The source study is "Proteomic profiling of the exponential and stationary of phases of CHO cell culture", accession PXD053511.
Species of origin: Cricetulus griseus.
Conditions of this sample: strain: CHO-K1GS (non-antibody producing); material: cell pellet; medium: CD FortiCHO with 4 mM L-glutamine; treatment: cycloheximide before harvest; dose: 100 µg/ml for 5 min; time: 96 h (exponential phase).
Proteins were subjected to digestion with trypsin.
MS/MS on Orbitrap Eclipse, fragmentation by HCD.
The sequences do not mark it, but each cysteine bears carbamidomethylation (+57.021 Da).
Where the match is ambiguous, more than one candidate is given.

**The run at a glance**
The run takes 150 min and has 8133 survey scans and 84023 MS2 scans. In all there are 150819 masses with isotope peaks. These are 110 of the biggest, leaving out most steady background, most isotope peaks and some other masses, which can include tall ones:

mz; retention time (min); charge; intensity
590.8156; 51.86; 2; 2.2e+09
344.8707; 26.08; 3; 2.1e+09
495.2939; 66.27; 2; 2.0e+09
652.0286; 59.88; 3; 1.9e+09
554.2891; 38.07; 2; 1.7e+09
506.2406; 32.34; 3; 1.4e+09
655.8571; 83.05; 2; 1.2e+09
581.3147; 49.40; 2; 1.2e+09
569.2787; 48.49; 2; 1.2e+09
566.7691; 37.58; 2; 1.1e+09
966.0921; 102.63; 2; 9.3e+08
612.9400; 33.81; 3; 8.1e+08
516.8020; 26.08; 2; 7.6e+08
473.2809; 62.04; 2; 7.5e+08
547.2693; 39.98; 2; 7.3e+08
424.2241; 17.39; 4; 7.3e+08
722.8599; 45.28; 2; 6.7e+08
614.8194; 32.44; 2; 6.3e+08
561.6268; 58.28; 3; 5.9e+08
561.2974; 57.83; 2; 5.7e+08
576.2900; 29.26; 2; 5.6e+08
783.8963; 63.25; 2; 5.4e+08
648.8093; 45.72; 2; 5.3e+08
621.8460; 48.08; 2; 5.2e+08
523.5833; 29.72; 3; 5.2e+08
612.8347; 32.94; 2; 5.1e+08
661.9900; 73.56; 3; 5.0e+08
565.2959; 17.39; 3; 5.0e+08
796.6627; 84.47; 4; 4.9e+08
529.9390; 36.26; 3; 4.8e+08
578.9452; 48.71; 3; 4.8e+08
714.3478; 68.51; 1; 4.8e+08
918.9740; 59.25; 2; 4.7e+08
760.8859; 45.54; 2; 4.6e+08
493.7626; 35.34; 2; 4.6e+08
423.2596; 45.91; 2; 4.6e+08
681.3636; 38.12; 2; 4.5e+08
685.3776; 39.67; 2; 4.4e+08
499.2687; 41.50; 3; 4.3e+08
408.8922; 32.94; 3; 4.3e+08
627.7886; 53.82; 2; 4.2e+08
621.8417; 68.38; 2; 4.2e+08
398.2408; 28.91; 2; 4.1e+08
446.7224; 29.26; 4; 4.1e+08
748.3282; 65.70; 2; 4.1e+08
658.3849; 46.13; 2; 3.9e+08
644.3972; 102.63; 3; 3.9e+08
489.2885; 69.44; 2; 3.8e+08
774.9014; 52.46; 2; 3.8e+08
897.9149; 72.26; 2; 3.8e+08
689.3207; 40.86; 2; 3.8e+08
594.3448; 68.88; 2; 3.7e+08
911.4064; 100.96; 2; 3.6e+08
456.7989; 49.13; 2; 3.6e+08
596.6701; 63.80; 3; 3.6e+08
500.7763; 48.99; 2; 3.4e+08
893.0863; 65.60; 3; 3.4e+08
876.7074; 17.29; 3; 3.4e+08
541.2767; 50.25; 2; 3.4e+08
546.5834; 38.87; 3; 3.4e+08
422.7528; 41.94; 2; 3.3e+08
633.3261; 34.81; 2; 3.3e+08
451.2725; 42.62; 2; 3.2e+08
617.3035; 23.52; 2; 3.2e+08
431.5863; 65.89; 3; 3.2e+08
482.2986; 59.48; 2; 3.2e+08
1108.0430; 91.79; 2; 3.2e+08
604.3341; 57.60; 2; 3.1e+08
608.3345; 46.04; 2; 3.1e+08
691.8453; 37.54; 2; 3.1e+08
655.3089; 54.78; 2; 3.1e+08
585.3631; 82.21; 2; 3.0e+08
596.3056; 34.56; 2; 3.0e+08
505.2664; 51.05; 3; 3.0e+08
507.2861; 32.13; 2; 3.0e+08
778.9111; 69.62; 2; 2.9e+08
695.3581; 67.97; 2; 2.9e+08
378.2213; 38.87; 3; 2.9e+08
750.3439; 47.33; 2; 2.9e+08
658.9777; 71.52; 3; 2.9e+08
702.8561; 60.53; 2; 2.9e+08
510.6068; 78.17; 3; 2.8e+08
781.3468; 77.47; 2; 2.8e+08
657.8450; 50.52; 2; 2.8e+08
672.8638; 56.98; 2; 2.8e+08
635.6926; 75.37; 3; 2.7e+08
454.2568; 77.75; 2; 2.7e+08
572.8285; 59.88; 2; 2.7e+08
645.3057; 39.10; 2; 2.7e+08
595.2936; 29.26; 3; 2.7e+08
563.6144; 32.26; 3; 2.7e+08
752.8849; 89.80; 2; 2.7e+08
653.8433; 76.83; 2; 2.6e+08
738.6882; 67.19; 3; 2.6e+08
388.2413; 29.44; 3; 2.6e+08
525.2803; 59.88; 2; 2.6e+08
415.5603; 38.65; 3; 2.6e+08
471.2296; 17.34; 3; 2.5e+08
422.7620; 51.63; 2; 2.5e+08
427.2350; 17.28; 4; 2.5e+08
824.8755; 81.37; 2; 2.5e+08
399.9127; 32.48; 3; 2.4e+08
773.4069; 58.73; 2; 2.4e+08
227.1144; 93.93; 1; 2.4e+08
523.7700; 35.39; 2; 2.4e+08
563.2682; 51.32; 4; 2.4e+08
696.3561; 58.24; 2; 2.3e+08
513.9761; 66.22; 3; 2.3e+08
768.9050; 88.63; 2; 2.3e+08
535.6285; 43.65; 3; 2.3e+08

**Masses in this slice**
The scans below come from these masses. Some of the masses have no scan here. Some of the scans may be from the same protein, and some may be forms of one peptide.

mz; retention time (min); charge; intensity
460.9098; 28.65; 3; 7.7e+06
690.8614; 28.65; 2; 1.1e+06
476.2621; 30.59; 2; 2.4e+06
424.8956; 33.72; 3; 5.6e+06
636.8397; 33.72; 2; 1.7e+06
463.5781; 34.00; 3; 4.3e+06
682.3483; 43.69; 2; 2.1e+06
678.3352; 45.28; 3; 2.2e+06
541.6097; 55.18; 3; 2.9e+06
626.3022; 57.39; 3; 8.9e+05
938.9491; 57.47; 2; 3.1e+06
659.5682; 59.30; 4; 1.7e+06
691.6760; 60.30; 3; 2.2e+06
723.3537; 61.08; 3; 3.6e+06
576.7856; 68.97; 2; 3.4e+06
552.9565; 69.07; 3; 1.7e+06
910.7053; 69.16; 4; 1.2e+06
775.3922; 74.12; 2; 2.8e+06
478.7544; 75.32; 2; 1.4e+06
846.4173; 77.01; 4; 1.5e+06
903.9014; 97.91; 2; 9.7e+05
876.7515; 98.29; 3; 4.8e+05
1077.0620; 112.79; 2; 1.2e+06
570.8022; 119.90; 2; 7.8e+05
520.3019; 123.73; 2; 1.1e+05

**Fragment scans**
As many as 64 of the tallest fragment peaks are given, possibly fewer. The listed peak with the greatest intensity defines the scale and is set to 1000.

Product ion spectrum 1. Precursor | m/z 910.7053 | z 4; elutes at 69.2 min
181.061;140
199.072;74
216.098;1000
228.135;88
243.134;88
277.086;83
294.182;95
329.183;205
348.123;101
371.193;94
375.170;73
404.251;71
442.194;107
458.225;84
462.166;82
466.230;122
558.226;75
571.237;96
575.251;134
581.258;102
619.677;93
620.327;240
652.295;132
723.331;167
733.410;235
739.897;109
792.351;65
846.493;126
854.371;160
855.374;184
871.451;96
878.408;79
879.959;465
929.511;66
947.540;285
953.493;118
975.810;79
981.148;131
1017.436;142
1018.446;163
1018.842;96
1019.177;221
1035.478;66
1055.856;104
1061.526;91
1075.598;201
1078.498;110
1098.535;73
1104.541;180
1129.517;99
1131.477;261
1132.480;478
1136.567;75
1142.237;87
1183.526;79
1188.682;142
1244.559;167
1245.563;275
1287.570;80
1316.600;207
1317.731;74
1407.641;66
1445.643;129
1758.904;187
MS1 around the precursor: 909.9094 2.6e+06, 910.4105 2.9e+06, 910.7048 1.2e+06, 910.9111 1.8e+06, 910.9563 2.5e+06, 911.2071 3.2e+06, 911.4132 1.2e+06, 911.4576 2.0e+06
Fragment ions:
199.072,b2-NH3
216.098,b2
243.134,internal IE
329.183,b3
371.193,internal QIE
404.251,y3
442.194,internal PSQE
458.225,b4
571.237,internal PSQEE
620.327,y5
733.410,y6
846.493,y7
871.451,y15-NH3^2
879.959,y15^2
947.540,y8
953.493,y16^2
981.148,y25^3
1018.842,y26^3
1019.177,y26^3 13C
1061.526,y27^3
1075.598,y9
1104.541,y28^3
1142.237,y29^3
1188.682,y10
1317.731,y11
1758.904,y15
Suggested sequence: SQIEQLNQQNHQQASFPSQEELQTIISEKEK
Reliability: firm, 99%
Likely also present: LNM(ox)EAINYMAADGDFK (2+, m/z 909.91): b2 228.135, y2 294.182, b3 375.170, y4 466.230, b5 575.251, y5 581.258, y6 652.295, y7 723.331, y8 854.371, y9 1017.436, y10 1131.477, y11 1244.559

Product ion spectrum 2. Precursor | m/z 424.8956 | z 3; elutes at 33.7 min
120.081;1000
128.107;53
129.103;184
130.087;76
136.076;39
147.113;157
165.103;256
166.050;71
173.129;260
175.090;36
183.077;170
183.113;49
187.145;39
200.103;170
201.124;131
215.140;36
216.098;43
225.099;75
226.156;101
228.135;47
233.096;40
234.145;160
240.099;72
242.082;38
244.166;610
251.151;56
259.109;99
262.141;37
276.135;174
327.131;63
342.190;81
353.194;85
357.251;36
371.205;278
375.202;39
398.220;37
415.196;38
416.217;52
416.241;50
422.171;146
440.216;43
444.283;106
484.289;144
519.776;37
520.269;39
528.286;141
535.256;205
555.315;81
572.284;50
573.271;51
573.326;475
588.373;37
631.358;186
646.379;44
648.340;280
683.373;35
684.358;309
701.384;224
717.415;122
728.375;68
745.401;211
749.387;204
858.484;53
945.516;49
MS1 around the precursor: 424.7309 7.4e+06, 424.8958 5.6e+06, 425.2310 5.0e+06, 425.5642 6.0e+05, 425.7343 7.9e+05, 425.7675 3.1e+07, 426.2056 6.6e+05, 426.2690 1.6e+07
Fragment ions:
120.081,imm F
129.103,y1-H2O
130.087,y1-NH3
147.113,y1
183.077,b2-NH3
200.103,b2
234.145,y2
353.194,y3-H2O
371.205,y3
375.202,internal LNF
398.220,internal FIH
415.196,b4
484.289,y4
520.269,b9^2
631.358,y5
728.375,y6-NH3
745.401,y6
858.484,y7
945.516,y8
Suggested sequence: AQQSLNFIHSK
Reliability: firm, 99%
Likely also present: FQESLPK (2+, m/z 424.73): y2 244.166, b2 276.135, y3 357.251, y4 444.283, y5 573.326, y6 701.384

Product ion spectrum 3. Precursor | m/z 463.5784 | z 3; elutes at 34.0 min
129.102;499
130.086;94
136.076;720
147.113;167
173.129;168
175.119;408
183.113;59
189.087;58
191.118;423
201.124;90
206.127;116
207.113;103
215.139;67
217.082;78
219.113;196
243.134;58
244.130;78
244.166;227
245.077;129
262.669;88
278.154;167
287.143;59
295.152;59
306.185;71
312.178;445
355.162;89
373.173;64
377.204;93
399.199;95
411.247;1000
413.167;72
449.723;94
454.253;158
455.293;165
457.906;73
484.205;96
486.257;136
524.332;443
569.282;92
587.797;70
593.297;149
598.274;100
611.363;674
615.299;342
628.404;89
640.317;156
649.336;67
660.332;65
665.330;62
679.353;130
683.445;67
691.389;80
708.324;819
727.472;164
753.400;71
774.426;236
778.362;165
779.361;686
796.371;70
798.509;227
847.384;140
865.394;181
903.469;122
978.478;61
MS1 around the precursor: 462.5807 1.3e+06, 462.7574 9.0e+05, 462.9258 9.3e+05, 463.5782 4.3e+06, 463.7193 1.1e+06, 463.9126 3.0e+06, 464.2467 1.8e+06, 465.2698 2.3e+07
Fragment ions:
136.076,imm Y
173.129,internal SI-CO
175.119,y1
183.113,internal SI-H2O
201.124,internal SI
206.127,y3^2
215.139,internal EI-CO
217.082,internal DE-CO
243.134,internal EI
244.130,b2
245.077,internal DE
262.669,y4^2
295.152,y2-NH3
306.185,y5^2
312.178,y2
355.162,b3-H2O
373.173,b3
411.247,y3
457.906,precursor-NH3^3
486.257,b4
524.332,y4
598.274,b5-NH3
611.363,y5
615.299,b5
774.426,y6
778.362,b6
847.384,b7-H2O
865.394,b7
903.469,y7
978.478,b8
Suggested sequence: KDEIEYSIVHR
Reliability: firm, 99%

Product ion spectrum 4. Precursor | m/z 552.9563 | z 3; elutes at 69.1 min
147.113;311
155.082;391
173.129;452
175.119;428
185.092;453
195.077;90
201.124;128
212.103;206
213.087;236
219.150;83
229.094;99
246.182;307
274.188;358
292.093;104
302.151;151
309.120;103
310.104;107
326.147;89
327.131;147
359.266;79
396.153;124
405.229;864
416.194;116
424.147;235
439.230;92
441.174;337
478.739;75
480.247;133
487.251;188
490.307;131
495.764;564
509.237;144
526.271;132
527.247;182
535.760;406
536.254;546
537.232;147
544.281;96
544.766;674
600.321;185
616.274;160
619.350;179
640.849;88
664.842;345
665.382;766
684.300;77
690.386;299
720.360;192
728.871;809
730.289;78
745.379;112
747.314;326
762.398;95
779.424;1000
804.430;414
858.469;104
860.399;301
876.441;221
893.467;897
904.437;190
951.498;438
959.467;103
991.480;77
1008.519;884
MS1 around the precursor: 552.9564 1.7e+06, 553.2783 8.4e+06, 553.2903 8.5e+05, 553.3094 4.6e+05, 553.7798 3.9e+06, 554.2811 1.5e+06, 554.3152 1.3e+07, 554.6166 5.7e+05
Fragment ions:
173.129,a2
175.119,y1
201.124,b2
527.247,b5-H2O
600.321,y10^2
664.842,y11^2
720.360,y12-NH3^2
728.871,y12^2
Suggested sequence: SLQESRPFSVGFFR
Reliability: good, 90%
Likely also present: DPNNLFMVR (2+, m/z 553.28): b2 213.087, y2 274.188, b3 327.131, y3 405.229, b4 441.174, y5 665.382, y6 779.424, y7 893.467

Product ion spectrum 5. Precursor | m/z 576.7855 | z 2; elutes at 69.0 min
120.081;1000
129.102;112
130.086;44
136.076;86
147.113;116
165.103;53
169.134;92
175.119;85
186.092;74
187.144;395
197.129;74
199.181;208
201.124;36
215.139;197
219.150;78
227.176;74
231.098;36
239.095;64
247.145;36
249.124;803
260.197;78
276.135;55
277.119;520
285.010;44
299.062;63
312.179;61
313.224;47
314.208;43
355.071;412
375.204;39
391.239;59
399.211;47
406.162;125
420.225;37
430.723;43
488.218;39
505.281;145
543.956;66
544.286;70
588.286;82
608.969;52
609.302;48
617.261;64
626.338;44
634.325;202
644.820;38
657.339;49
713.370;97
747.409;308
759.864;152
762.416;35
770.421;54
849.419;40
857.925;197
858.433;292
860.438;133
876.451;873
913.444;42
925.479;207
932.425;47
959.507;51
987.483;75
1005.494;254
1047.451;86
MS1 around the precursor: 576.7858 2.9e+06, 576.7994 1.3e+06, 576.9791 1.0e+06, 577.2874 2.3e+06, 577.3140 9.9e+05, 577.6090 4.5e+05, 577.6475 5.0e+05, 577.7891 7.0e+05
Fragment ions:
120.081,imm F
129.102,y1-H2O
130.086,y1-NH3
147.113,y1
249.124,a2
260.197,y2
277.119,b2
391.239,y3
406.162,b3
488.218,internal LENM
505.281,y4
634.325,y5
747.409,y6
858.433,y7-H2O
876.451,y7
987.483,y8-H2O
1005.494,y8
Suggested sequence: FEELENMLK
Reliability: firm, 99%

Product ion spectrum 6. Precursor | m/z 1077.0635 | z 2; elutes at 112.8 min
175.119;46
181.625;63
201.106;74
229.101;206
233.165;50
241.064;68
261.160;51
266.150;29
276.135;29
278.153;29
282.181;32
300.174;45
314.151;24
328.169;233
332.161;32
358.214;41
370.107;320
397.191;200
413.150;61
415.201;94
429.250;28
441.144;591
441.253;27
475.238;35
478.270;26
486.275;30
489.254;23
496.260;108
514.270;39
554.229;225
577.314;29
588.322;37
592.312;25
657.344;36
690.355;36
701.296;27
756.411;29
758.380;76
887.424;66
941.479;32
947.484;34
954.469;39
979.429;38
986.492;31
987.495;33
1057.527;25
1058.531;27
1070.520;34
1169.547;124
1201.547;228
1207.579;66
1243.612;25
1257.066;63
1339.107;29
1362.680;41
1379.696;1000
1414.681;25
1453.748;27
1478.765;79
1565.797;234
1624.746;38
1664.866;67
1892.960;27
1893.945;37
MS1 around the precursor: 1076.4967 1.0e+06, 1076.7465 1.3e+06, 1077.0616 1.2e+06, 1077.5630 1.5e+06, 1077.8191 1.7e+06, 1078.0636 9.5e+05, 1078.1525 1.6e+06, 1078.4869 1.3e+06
Fragment ions:
175.119,y1
233.165,a2
261.160,b2
328.169,internal PMV
358.214,b3
415.201,internal PMVS
475.238,internal FPMV
489.254,b4
514.270,internal PMVSV
588.322,b5
657.344,b6-H2O
690.355,y5
756.411,b7-H2O
954.469,y7
1362.680,y11-NH3
1379.696,y11
1478.765,y12
1565.797,y13
1664.866,y14
1892.960,y16
Suggested sequence: LFPMVSVPTNLTYSEWLR
Reliability: firm, 99%

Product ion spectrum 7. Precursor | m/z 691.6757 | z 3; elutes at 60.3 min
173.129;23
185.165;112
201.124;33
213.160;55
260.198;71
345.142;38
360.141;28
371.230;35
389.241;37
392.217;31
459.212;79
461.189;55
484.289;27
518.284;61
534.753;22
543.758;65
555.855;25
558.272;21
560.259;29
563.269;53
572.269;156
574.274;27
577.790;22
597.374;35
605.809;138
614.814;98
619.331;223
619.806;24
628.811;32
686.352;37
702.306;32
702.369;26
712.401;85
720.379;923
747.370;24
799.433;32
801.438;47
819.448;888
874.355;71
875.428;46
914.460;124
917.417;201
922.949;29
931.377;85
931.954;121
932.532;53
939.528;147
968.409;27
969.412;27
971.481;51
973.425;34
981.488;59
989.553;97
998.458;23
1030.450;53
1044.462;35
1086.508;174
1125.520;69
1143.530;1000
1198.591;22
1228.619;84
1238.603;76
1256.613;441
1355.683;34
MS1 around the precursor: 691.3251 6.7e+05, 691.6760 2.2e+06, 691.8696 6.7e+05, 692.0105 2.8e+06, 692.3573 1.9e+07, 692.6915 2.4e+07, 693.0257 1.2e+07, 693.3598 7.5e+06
Fragment ions:
459.212,y8^2
747.370,b7
875.428,b8
917.417,y8
1198.591,y11
Suggested sequence: AYLQEAAQPALPEACSTPR
Reliability: tentative, 60%
Likely also present: IVDRIDSDGDGLVTTEELK (3+, m/z 692.36): b2 213.160, y2 260.198, y3 389.241, b4 484.289, y4 518.284, b5 597.374, y5 619.331, b6 712.401, y6 720.379, b7 799.433, y7 819.448, b8 914.460, y8 932.532, b9 971.481, y9 989.553, b10 1086.508, b11 1143.530, b12 1256.613, b13 1355.683

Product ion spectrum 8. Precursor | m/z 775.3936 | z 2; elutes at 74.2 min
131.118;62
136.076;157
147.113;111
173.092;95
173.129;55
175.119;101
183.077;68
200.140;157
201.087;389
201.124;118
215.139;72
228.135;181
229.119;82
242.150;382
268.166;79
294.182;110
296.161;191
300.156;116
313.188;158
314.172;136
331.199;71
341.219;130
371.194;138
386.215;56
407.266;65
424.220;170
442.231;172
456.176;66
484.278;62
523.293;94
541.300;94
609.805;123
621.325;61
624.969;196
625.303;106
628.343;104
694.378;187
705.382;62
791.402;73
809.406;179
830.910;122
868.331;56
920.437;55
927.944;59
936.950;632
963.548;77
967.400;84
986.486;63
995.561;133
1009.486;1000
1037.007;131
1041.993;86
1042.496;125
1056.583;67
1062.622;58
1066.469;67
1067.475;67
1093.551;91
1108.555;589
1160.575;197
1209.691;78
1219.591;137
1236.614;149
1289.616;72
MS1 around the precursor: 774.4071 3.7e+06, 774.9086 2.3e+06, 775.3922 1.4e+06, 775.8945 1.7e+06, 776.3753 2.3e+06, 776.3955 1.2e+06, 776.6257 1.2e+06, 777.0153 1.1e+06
Fragment ions:
147.113,y1
173.092,a2
183.077,b2-H2O
201.087,b2
242.150,internal LQ
294.182,y2
296.161,b3-H2O
300.156,internal VAE
313.188,internal ALQ
314.172,b3
407.266,y3
424.220,b4-H2O
442.231,b4
523.293,b5-H2O
541.300,b5
609.805,y11-H2O^2
694.378,y6
791.402,y7-H2O
809.406,y7
920.437,y8-H2O
1009.486,y9
1108.555,y10
1219.591,y11-NH3
1236.614,y11
Suggested sequence: EALQVAEDGTELFK
Reliability: firm, 99%
Likely also present: NILFVITKPDVYK (2+, m/z 775.45): b2 228.135, b3 341.219, y5 621.325, y8 963.548, y9 1062.622, y10 1209.691

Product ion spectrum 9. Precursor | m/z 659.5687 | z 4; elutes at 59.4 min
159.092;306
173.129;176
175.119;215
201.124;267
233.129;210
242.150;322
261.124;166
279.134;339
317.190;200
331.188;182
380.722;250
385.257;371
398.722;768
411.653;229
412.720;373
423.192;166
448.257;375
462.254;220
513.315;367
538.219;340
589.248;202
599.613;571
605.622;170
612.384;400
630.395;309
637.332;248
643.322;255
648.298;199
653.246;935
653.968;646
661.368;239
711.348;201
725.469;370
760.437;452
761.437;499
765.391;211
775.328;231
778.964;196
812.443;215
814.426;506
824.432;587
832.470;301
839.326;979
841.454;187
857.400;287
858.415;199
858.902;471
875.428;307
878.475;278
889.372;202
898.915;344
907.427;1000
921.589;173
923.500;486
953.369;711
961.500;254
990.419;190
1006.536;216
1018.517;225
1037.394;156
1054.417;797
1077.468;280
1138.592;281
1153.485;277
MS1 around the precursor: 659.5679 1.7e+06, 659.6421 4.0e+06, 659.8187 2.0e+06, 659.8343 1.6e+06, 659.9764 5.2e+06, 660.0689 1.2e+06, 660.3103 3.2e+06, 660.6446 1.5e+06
Fragment ions:
175.119,y1
612.384,y5-H2O
630.395,y5
761.437,y6
832.470,y7
857.400,y15-NH3^2
961.500,y8
Suggested sequence: EKDGPHIQDPNQADEEAMTQIIR
Reliability: tentative, 60%
Likely also present: LSYAEVCQKPPKEPSPVLVQPLR (4+, m/z 659.61): b2 201.124, y3 385.257, y4 513.315, y6 725.469, y8 921.589

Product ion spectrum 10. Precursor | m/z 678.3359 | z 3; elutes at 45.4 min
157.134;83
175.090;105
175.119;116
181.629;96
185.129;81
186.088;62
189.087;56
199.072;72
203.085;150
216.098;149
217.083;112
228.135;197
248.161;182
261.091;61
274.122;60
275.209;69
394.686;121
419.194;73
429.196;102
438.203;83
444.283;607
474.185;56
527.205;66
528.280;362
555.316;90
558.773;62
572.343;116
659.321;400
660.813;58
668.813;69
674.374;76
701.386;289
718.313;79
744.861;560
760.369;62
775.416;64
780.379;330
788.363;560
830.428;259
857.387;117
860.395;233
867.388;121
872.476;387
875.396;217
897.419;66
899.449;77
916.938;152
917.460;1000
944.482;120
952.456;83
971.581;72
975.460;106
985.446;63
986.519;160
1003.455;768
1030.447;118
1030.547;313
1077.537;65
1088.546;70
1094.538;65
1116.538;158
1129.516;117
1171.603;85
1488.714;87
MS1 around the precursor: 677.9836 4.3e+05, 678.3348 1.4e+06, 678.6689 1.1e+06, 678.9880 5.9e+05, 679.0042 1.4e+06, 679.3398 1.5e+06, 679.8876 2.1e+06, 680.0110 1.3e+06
Fragment ions:
189.087,internal ES-CO
199.072,internal ES-H2O
216.098,internal SQ
217.083,internal ES
248.161,y2
261.091,internal EM
394.686,b6^2
429.196,b7-H2O^2
438.203,b7^2
444.283,y4
474.185,internal SEEQ
528.280,b4
555.316,y5-NH3
558.773,b9^2
572.343,y5
659.321,b5
701.386,y6
760.369,a6
788.363,b6
830.428,y7
857.387,b7-H2O
875.396,b7
899.449,y8-H2O
917.460,y8
975.460,a8
985.446,b8-H2O
1003.455,b8
1030.547,y9
1088.546,a9
1116.538,b9
Suggested sequence: RELEMESQLSEEQPVTK
Reliability: firm, 99%

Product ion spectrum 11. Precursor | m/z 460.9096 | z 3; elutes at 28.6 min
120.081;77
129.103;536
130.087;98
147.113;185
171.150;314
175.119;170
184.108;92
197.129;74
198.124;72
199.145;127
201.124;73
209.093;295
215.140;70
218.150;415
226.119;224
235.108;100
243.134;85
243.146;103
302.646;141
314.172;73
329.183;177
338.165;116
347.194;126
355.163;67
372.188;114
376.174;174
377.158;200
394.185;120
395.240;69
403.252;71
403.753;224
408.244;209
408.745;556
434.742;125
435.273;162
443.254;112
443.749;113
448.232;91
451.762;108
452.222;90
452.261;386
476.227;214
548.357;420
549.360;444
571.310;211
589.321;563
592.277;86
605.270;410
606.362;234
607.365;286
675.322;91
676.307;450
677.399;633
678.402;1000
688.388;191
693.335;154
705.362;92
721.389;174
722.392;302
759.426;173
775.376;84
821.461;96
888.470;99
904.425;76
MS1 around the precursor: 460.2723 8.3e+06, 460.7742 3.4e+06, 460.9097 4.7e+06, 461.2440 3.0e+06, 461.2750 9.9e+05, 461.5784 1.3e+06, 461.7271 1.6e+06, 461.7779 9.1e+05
Fragment ions:
129.103,y1-H2O
130.087,y1-NH3
147.113,y1
201.124,y2-NH3
218.150,y2
302.646,b5-H2O^2
314.172,internal LEA
329.183,y3-H2O
338.165,b6-H2O^2
347.194,y3
376.174,b3-H2O
377.158,b3-NH3
394.185,b3
443.254,y4-NH3
452.222,b8-H2O^2
476.227,b4-NH3
571.310,y5-H2O
589.321,y5
605.270,b5-NH3
675.322,b6-H2O
676.307,b6-NH3
688.388,y6
693.335,b6
759.426,y7
775.376,b7-NH3
888.470,y8
904.425,b8-NH3
Suggested sequence: QQHVEAVELEAK
Reliability: firm, 99%
Likely also present: NKEIFLR (2+, m/z 460.27): y1 175.119, b2 243.146, b3 372.188, y3 435.273, y4 548.357, y5 677.399

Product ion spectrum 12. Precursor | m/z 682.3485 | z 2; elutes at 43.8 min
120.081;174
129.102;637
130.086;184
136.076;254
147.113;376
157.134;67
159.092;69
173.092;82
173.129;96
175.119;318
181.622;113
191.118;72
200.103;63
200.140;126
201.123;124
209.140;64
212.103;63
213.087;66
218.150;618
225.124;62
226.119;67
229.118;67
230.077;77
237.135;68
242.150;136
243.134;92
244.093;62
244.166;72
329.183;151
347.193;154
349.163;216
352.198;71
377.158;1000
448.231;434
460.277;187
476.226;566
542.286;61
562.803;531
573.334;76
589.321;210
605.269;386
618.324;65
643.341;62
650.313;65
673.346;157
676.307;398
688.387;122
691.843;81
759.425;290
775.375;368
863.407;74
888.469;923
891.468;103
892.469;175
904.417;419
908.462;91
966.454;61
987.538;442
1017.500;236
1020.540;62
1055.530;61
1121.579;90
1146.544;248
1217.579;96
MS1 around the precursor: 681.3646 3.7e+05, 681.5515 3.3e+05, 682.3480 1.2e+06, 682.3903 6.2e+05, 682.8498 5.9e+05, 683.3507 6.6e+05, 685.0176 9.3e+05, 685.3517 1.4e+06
Against scan 11, this peptide measures about 17.02 Da lighter. Recurring here: scan 11's y1, y2, y3, y5, y6, y7 and y8. Shifted by that mass: that scan's b3 to 377.158, b6 to 676.307.
Fragment ions:
129.102,y1-H2O
130.086,y1-NH3
147.113,y1
200.140,y2-H2O
201.123,y2-NH3
209.140,internal HV-CO
212.103,a2
218.150,y2
225.124,internal EL-H2O
229.118,internal VE
237.135,internal HV
243.134,internal EL
329.183,y3-H2O
347.193,y3
349.163,a3
377.158,b3
448.231,a4
460.277,y4
476.226,b4
562.803,y10^2
589.321,y5
605.269,b5
618.324,y11-NH3^2
673.346,precursor-H2O^2
676.307,b6
688.387,y6
759.425,y7
775.375,b7
888.469,y8
904.417,b8
987.538,y9
1017.500,b9
1146.544,b10
1217.579,b11
Suggested sequence: (pyro)-QQHVEAVELEAK
Reliability: firm, 99%

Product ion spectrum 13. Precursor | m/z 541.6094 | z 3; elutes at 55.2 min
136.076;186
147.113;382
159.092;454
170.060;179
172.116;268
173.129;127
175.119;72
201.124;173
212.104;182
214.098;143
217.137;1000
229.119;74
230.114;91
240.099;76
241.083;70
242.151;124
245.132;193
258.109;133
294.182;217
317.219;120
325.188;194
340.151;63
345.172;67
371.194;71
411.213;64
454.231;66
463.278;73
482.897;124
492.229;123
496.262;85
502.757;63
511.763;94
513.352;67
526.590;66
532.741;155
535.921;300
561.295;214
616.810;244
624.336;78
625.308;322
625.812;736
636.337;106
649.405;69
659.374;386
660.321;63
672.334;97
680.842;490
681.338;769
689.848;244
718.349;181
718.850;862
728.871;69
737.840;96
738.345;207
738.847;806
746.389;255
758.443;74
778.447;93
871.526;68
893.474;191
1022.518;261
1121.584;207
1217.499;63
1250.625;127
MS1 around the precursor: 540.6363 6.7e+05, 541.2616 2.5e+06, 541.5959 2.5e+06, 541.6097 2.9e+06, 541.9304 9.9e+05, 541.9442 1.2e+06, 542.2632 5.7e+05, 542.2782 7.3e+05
Fragment ions:
147.113,y1
201.124,internal EV-CO
217.137,a2
229.119,internal EV
230.114,internal QE-CO
240.099,internal QE-H2O
242.151,internal LQ
245.132,b2
258.109,internal QE
294.182,y2
371.194,internal LQE
502.757,y8-H2O^2
511.763,y8^2
561.295,y9^2
616.810,y10-H2O^2
625.812,y10^2
649.405,y5
680.842,y11-H2O^2
681.338,y11-NH3^2
689.848,y11^2
746.389,y12^2
778.447,y6
893.474,y7
1022.518,y8
1121.584,y9
1250.625,y10
Suggested sequence: MLQEVEDENKLFK
Reliability: firm, 99%

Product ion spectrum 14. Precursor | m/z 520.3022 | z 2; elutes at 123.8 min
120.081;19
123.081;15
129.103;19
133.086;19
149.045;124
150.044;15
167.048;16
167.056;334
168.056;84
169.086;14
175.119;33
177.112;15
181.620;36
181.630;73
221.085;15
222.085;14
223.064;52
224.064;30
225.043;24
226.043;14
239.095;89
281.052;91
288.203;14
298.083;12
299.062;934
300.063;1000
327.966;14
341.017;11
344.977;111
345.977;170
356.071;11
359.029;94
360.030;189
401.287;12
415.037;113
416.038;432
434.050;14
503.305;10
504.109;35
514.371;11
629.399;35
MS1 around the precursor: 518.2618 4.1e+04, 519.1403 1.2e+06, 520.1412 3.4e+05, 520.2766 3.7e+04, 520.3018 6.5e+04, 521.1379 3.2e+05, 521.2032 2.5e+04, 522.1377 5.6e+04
Fragment ions:
175.119,y1
288.203,y2
401.287,y3
514.371,y4
629.399,y5
Suggested sequence: (pyro)-QWIDLLLR
Reliability: good, 90%

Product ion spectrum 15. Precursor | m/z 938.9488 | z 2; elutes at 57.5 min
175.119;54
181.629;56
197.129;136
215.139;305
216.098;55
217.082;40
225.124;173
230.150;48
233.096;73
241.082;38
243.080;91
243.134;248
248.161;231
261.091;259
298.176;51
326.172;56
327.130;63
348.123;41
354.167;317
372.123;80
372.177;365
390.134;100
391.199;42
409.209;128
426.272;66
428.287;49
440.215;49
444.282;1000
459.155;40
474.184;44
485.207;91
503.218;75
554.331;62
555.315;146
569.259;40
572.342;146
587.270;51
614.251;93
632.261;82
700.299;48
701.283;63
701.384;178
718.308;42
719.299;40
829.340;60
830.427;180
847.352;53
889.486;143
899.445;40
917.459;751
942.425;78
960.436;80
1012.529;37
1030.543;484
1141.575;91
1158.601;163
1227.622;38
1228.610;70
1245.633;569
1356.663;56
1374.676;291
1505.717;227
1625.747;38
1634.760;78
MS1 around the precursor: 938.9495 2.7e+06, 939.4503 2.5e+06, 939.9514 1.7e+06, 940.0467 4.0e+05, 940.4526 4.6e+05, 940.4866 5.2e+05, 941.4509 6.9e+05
Relative to scan 10, the neutral mass is about 156.10 Da lighter. The peaks in common include that scan's y2, y4, y5, y6, y7, y8 and y9. Shifted by that mass: scan 10's b4 to 372.177 (b3 here), b5 to 503.218 (b4 here), b6 to 632.261 (b5 here), b7 to 719.299 (b6 here), b8 to 847.352 (b7 here).
Fragment ions:
197.129,internal PV
215.139,a2
216.098,internal SQ
217.082,internal ES
225.124,b2-H2O
230.150,y2-H2O
233.096,internal EM-CO
243.080,internal EM-H2O
243.134,b2
248.161,y2
261.091,internal EM
298.176,internal PVT
348.123,internal MES
354.167,b3-H2O
372.123,internal EME-H2O
372.177,b3
390.134,internal EME
426.272,y4-H2O
444.282,y4
474.184,internal SEEQ
485.207,b4-H2O
503.218,b4
554.331,y5-H2O
555.315,y5-NH3
572.342,y5
614.251,b5-H2O
632.261,b5
701.283,b6-H2O
701.384,y6
719.299,b6
829.340,b7-H2O
830.427,y7
847.352,b7
899.445,y8-H2O
917.459,y8
942.425,b8-H2O
960.436,b8
1012.529,y9-H2O
1030.543,y9
1141.575,y10-NH3
1158.601,y10
1227.622,y11-H2O
1228.610,y11-NH3
1245.633,y11
1356.663,y12-H2O
1374.676,y12
1505.717,y13
1634.760,y14
Suggested sequence: ELEMESQLSEEQPVTK
Reliability: firm, 99%

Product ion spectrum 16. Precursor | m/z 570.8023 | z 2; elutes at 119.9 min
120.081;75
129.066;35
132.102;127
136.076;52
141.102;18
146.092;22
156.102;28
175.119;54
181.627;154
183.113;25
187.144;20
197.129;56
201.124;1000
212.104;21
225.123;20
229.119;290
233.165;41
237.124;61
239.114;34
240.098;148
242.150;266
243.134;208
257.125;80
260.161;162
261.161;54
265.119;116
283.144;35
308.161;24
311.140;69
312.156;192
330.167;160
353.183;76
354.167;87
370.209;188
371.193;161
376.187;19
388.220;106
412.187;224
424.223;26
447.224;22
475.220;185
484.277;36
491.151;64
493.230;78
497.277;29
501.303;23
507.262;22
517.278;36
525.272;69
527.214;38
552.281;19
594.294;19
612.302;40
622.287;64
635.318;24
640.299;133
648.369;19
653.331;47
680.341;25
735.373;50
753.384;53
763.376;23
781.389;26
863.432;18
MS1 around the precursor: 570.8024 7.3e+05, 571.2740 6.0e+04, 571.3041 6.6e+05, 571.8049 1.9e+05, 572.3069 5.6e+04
Fragment ions:
120.081,imm F
132.102,y1
136.076,imm Y
201.124,a2
229.119,b2
233.165,internal FI-CO
237.124,internal TY-CO
242.150,y2-H2O
243.134,y2-NH3
257.125,internal QQ
260.161,y2
261.161,internal FI
265.119,internal TY
283.144,internal YF-CO
311.140,internal YF
312.156,b3-H2O
330.167,b3
370.209,y3-H2O
371.193,y3-NH3
388.220,y3
412.187,internal TYF
424.223,internal YFI
475.220,b4-H2O
484.277,y4-NH3
493.230,b4
501.303,y4
517.278,internal FIQQ
525.272,internal ITYF
552.281,internal YFIQ
612.302,a5
622.287,b5-H2O
640.299,b5
648.369,y5
735.373,b6-H2O
753.384,b6
863.432,b7-H2O
Suggested sequence: DITYFIQQL
Reliability: firm, 99%

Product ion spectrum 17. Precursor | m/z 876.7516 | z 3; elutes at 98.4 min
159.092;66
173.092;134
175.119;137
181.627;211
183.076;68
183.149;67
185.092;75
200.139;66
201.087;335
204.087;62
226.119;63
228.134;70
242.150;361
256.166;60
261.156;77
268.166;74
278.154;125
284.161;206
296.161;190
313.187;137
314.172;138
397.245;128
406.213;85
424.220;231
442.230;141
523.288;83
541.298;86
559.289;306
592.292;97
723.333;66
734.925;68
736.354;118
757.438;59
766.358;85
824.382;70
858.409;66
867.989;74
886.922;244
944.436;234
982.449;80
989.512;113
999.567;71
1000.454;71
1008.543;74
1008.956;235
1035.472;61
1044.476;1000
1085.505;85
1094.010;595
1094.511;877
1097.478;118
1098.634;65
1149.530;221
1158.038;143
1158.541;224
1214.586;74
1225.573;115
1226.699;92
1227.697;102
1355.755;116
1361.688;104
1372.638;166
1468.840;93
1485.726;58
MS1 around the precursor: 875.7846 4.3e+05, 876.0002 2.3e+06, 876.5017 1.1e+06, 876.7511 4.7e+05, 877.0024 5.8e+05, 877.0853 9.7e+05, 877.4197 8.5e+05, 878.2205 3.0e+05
Against scan 8, this peptide measures about 1078.46 Da heavier. Shared peaks include that scan's b2, b3, b4 and b5. Shifted by that mass: that scan's y1 to 1225.573 (y10 here), y2 to 1372.638 (y11 here), y3 to 1485.726 (y12 here).
Fragment ions:
159.092,imm W
173.092,a2
183.076,b2-H2O
200.139,internal QV-CO
201.087,b2
228.134,internal QV
242.150,internal LQ
278.154,y2
296.161,b3-H2O
313.187,internal ALQ
314.172,b3
406.213,y3
424.220,b4-H2O
442.230,b4
523.288,b5-H2O
541.298,b5
592.292,y4
723.333,y5
824.382,y6
858.409,y14^2
886.922,y15^2
944.436,y16^2
982.449,y8
1008.956,y17^2
1035.472,y18-H2O^2
1044.476,y18^2
1085.505,y19-NH3^2
1094.010,y19^2
1094.511,y19^2 13C
1097.478,y9
1149.530,y20-NH3^2
1158.038,y20^2
1158.541,y20^2 13C
1214.586,y21^2
1225.573,y10
1372.638,y11
1485.726,y12
Suggested sequence: EALQVAEDGTELFKDSATMWQMK
Reliability: firm, 99%

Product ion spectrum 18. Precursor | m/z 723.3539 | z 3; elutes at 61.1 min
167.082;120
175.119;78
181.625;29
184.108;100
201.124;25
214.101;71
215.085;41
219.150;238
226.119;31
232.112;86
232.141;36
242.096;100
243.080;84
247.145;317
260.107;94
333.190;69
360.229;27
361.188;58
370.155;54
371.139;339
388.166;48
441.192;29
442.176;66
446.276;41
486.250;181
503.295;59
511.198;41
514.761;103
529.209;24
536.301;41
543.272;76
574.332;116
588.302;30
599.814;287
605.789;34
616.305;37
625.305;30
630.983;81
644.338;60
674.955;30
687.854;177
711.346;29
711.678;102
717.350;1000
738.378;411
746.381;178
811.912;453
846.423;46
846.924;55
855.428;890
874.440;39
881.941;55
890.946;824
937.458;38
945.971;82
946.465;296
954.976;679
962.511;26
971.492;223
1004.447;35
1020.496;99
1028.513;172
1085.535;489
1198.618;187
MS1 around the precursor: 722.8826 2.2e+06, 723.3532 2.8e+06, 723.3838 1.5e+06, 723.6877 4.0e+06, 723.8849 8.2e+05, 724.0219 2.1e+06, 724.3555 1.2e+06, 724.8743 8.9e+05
Fragment ions:
175.119,y1
232.112,a2
242.096,b2-H2O
243.080,b2-NH3
260.107,b2
370.155,b3-H2O
371.139,b3-NH3
388.166,b3
441.192,b4-H2O
442.176,b4-NH3
529.209,b5-NH3
536.301,y8^2
644.338,y10^2
687.854,y11^2
717.350,precursor-H2O^3
738.378,y12^2
811.912,y13^2
846.423,y14-H2O^2
846.924,y14-H2O^2 13C
855.428,y14^2
881.941,y15-H2O^2
890.946,y15^2
945.971,y16-H2O^2
946.465,y16-NH3^2
954.976,y16^2
1020.496,y17^2
Suggested sequence: QMQASFTSSEQELEQLRR
Reliability: firm, 99%

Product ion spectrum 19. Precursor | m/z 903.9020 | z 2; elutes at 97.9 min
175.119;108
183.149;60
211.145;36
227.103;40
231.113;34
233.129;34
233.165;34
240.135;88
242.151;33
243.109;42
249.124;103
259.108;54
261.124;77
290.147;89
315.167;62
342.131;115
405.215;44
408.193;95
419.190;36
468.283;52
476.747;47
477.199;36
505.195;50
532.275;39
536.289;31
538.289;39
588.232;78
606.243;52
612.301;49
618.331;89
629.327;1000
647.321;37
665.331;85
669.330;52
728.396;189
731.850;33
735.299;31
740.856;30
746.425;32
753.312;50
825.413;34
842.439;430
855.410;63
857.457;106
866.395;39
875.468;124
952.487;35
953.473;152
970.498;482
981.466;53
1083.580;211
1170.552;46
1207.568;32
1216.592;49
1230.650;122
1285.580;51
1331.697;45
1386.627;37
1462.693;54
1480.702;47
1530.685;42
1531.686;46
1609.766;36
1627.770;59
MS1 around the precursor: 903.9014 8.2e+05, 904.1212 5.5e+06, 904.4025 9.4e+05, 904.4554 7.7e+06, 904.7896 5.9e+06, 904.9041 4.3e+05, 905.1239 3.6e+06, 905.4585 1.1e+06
Fragment ions:
249.124,a2
259.108,b2-H2O
538.289,y4
669.330,y5
855.410,y6
1170.552,y9
1285.580,y10
1386.627,y11
1530.685,y13
1531.686,y13 13C
Suggested sequence: EFGSTDSDLWMDYIK
Reliability: good, 90%
Likely also present: EKPYFPIPEDYTFIQNVPLEDR (3+, m/z 904.12): y1 175.119, y2 290.147, y3 419.190, y4 532.275, y5 629.327, b5 665.331, y6 728.396, y7 842.439, b7 875.468, y8 970.498, y9 1083.580, b10 1216.592, y10 1230.650, y11 1331.697, b12 1480.702, b13 1627.770

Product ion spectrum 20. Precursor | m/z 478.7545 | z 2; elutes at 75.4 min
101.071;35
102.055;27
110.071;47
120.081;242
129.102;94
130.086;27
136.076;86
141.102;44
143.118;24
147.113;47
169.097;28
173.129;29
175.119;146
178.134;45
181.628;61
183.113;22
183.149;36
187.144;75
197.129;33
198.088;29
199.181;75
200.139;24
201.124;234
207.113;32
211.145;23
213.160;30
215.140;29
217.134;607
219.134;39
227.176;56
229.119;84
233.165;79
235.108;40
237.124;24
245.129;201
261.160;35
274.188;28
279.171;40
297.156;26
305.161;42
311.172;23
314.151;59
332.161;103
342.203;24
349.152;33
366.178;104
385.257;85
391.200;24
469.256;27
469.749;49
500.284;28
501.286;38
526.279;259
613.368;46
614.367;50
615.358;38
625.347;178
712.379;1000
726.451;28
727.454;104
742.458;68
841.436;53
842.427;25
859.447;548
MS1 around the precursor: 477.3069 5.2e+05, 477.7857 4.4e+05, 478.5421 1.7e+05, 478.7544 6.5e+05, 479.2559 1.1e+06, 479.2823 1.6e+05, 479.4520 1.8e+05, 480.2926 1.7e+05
Fragment ions:
120.081,imm F
175.119,y1
207.113,internal FS-CO
217.134,a2
235.108,internal FS
245.129,b2
305.161,y2-NH3
314.151,b3-H2O
332.161,b3
391.200,internal FSVG
469.256,y3
469.749,precursor-H2O^2
526.279,y4
625.347,y5
712.379,y6
841.436,y7-H2O
842.427,y7-NH3
859.447,y7
Suggested sequence: PFSVGFFR
Reliability: firm, 99%

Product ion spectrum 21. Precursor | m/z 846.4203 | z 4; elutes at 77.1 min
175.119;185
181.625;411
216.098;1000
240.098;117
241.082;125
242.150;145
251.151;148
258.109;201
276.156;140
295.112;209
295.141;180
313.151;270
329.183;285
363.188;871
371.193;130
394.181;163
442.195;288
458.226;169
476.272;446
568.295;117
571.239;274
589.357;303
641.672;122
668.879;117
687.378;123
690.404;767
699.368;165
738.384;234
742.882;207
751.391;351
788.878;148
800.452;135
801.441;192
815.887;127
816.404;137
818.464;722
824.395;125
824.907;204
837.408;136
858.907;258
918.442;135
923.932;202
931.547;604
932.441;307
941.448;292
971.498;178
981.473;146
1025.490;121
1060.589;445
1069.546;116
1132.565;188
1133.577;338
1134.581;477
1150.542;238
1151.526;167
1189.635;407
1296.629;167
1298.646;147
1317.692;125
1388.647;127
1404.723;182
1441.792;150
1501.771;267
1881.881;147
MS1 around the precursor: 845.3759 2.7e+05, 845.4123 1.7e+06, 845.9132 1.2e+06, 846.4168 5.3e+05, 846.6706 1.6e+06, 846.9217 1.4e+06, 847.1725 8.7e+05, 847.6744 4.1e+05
Against scan 1, the neutral mass is about 257.14 Da lighter. Recurring here: that scan's b2, b3 and b4. Shifted by that mass: that scan's y5 to 363.188 (y3 here), y6 to 476.272 (y4 here), y7 to 589.357 (y5 here), y8 to 690.404 (y6 here), y9 to 818.464 (y7 here).
Fragment ions:
216.098,b2
240.098,internal EQ-H2O
242.150,internal QI
258.109,internal EQ
276.156,y2
295.141,internal PSQ-H2O
313.151,internal PSQ
329.183,b3
363.188,y3
371.193,internal QIE
394.181,internal HQQ
442.195,internal PSQE
458.226,b4
476.272,y4
571.239,internal PSQEE
589.357,y5
690.404,y6
699.368,b6
742.882,y13-NH3^2
751.391,y13^2
788.878,b13^2
800.452,y7-H2O
801.441,y7-NH3
815.887,b14-NH3^2
818.464,y7
824.395,b14^2
858.907,b15-H2O^2
931.547,y8
932.441,b16-H2O^2
941.448,b16^2
1060.589,y9
1189.635,y10
1317.692,y11
1388.647,b24-H2O^2
1404.723,y12
1501.771,y13
1881.881,b16
Suggested sequence: SQIEQLNQQNHQQASFPSQEELQTIISEK
Reliability: firm, 99%

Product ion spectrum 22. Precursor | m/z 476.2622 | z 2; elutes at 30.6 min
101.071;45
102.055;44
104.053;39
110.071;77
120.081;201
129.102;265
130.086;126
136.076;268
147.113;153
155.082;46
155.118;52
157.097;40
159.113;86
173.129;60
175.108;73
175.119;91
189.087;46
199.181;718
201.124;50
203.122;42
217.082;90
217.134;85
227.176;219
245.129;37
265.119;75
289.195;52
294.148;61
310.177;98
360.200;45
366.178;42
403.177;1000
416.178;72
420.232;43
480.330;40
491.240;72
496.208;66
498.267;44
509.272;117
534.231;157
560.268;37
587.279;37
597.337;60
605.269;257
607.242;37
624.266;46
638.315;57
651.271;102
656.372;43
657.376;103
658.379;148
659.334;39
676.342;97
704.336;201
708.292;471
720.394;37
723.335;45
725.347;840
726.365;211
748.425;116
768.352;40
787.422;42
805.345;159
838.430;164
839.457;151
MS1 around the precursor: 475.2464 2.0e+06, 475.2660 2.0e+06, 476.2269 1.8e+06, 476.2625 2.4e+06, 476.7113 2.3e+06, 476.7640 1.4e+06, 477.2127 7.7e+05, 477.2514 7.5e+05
Fragment ions:
101.071,imm Q
102.055,imm E
129.102,y1-H2O
130.086,y1-NH3
136.076,imm Y
147.113,y1
199.181,a2
227.176,b2
310.177,y2
416.178,internal SEAQ
509.272,y4
638.315,y5
725.347,y6
838.430,y7
Suggested sequence: LLSEAQYK
Reliability: firm, 99%
Likely also present: FPGCMQGR (2+, m/z 476.71): y1 175.119, b2 245.129, y3 360.200, y4 491.240, y5 651.271, y6 708.292, y7 805.345

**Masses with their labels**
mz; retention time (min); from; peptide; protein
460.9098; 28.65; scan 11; QQHVEAVELEAK; Ktn1
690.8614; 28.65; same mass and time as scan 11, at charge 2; QQHVEAVELEAK; Ktn1
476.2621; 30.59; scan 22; LLSEAQYK; Utp6
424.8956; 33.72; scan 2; AQQSLNFIHSK; Ktn1
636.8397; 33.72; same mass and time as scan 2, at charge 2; AQQSLNFIHSK; Ktn1
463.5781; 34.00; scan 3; KDEIEYSIVHR; Utp6
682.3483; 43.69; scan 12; (pyro)-QQHVEAVELEAK; Ktn1
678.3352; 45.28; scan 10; RELEMESQLSEEQPVTK; Utp6
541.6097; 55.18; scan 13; MLQEVEDENKLFK; Ktn1
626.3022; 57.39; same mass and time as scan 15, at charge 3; ELEMESQLSEEQPVTK; Utp6
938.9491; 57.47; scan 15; ELEMESQLSEEQPVTK; Utp6
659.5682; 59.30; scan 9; EKDGPHIQDPNQADEEAMTQIIR (uncertain); Nfya, if the peptide is right
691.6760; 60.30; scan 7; AYLQEAAQPALPEACSTPR (uncertain); Ktn1, if the peptide is right
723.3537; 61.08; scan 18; QMQASFTSSEQELEQLRR; Ktn1
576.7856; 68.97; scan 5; FEELENMLK; Ktn1
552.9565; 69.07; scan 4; SLQESRPFSVGFFR; Utp6
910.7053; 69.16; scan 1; SQIEQLNQQNHQQASFPSQEELQTIISEKEK; Ktn1
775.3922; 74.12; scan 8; EALQVAEDGTELFK; Utp6
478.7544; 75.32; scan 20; PFSVGFFR; Utp6
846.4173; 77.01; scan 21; SQIEQLNQQNHQQASFPSQEELQTIISEK; Ktn1
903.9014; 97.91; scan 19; EFGSTDSDLWMDYIK; Utp6
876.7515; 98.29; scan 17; EALQVAEDGTELFKDSATMWQMK; Utp6
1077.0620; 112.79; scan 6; LFPMVSVPTNLTYSEWLR; Ktn1
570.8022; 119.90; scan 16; DITYFIQQL; Actr3
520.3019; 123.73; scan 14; (pyro)-QWIDLLLR; Utp6

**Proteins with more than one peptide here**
- Scans 1, 2, 5, 6, 11, 12, 13, 18 and 21: 8 peptides of Kinectin 1 (Ktn1, A0A8C2MDD5). These scans cover residues 928-936, 962-1005, 1061-1072, 1078-1095, 1176-1193 and 1285-1295 of its 1350 residues. Scan 7 may belong here too.
- Scans 3, 4, 8, 10, 14, 15, 17, 19, 20 and 22: 10 peptides of U3 small nucleolar RNA-associated protein 6 homolog (Utp6, A0A8C2LBF0). These scans cover residues 81-91, 280-296, 367-382, 388-410, 500-513 and 540-554 of its 597 residues.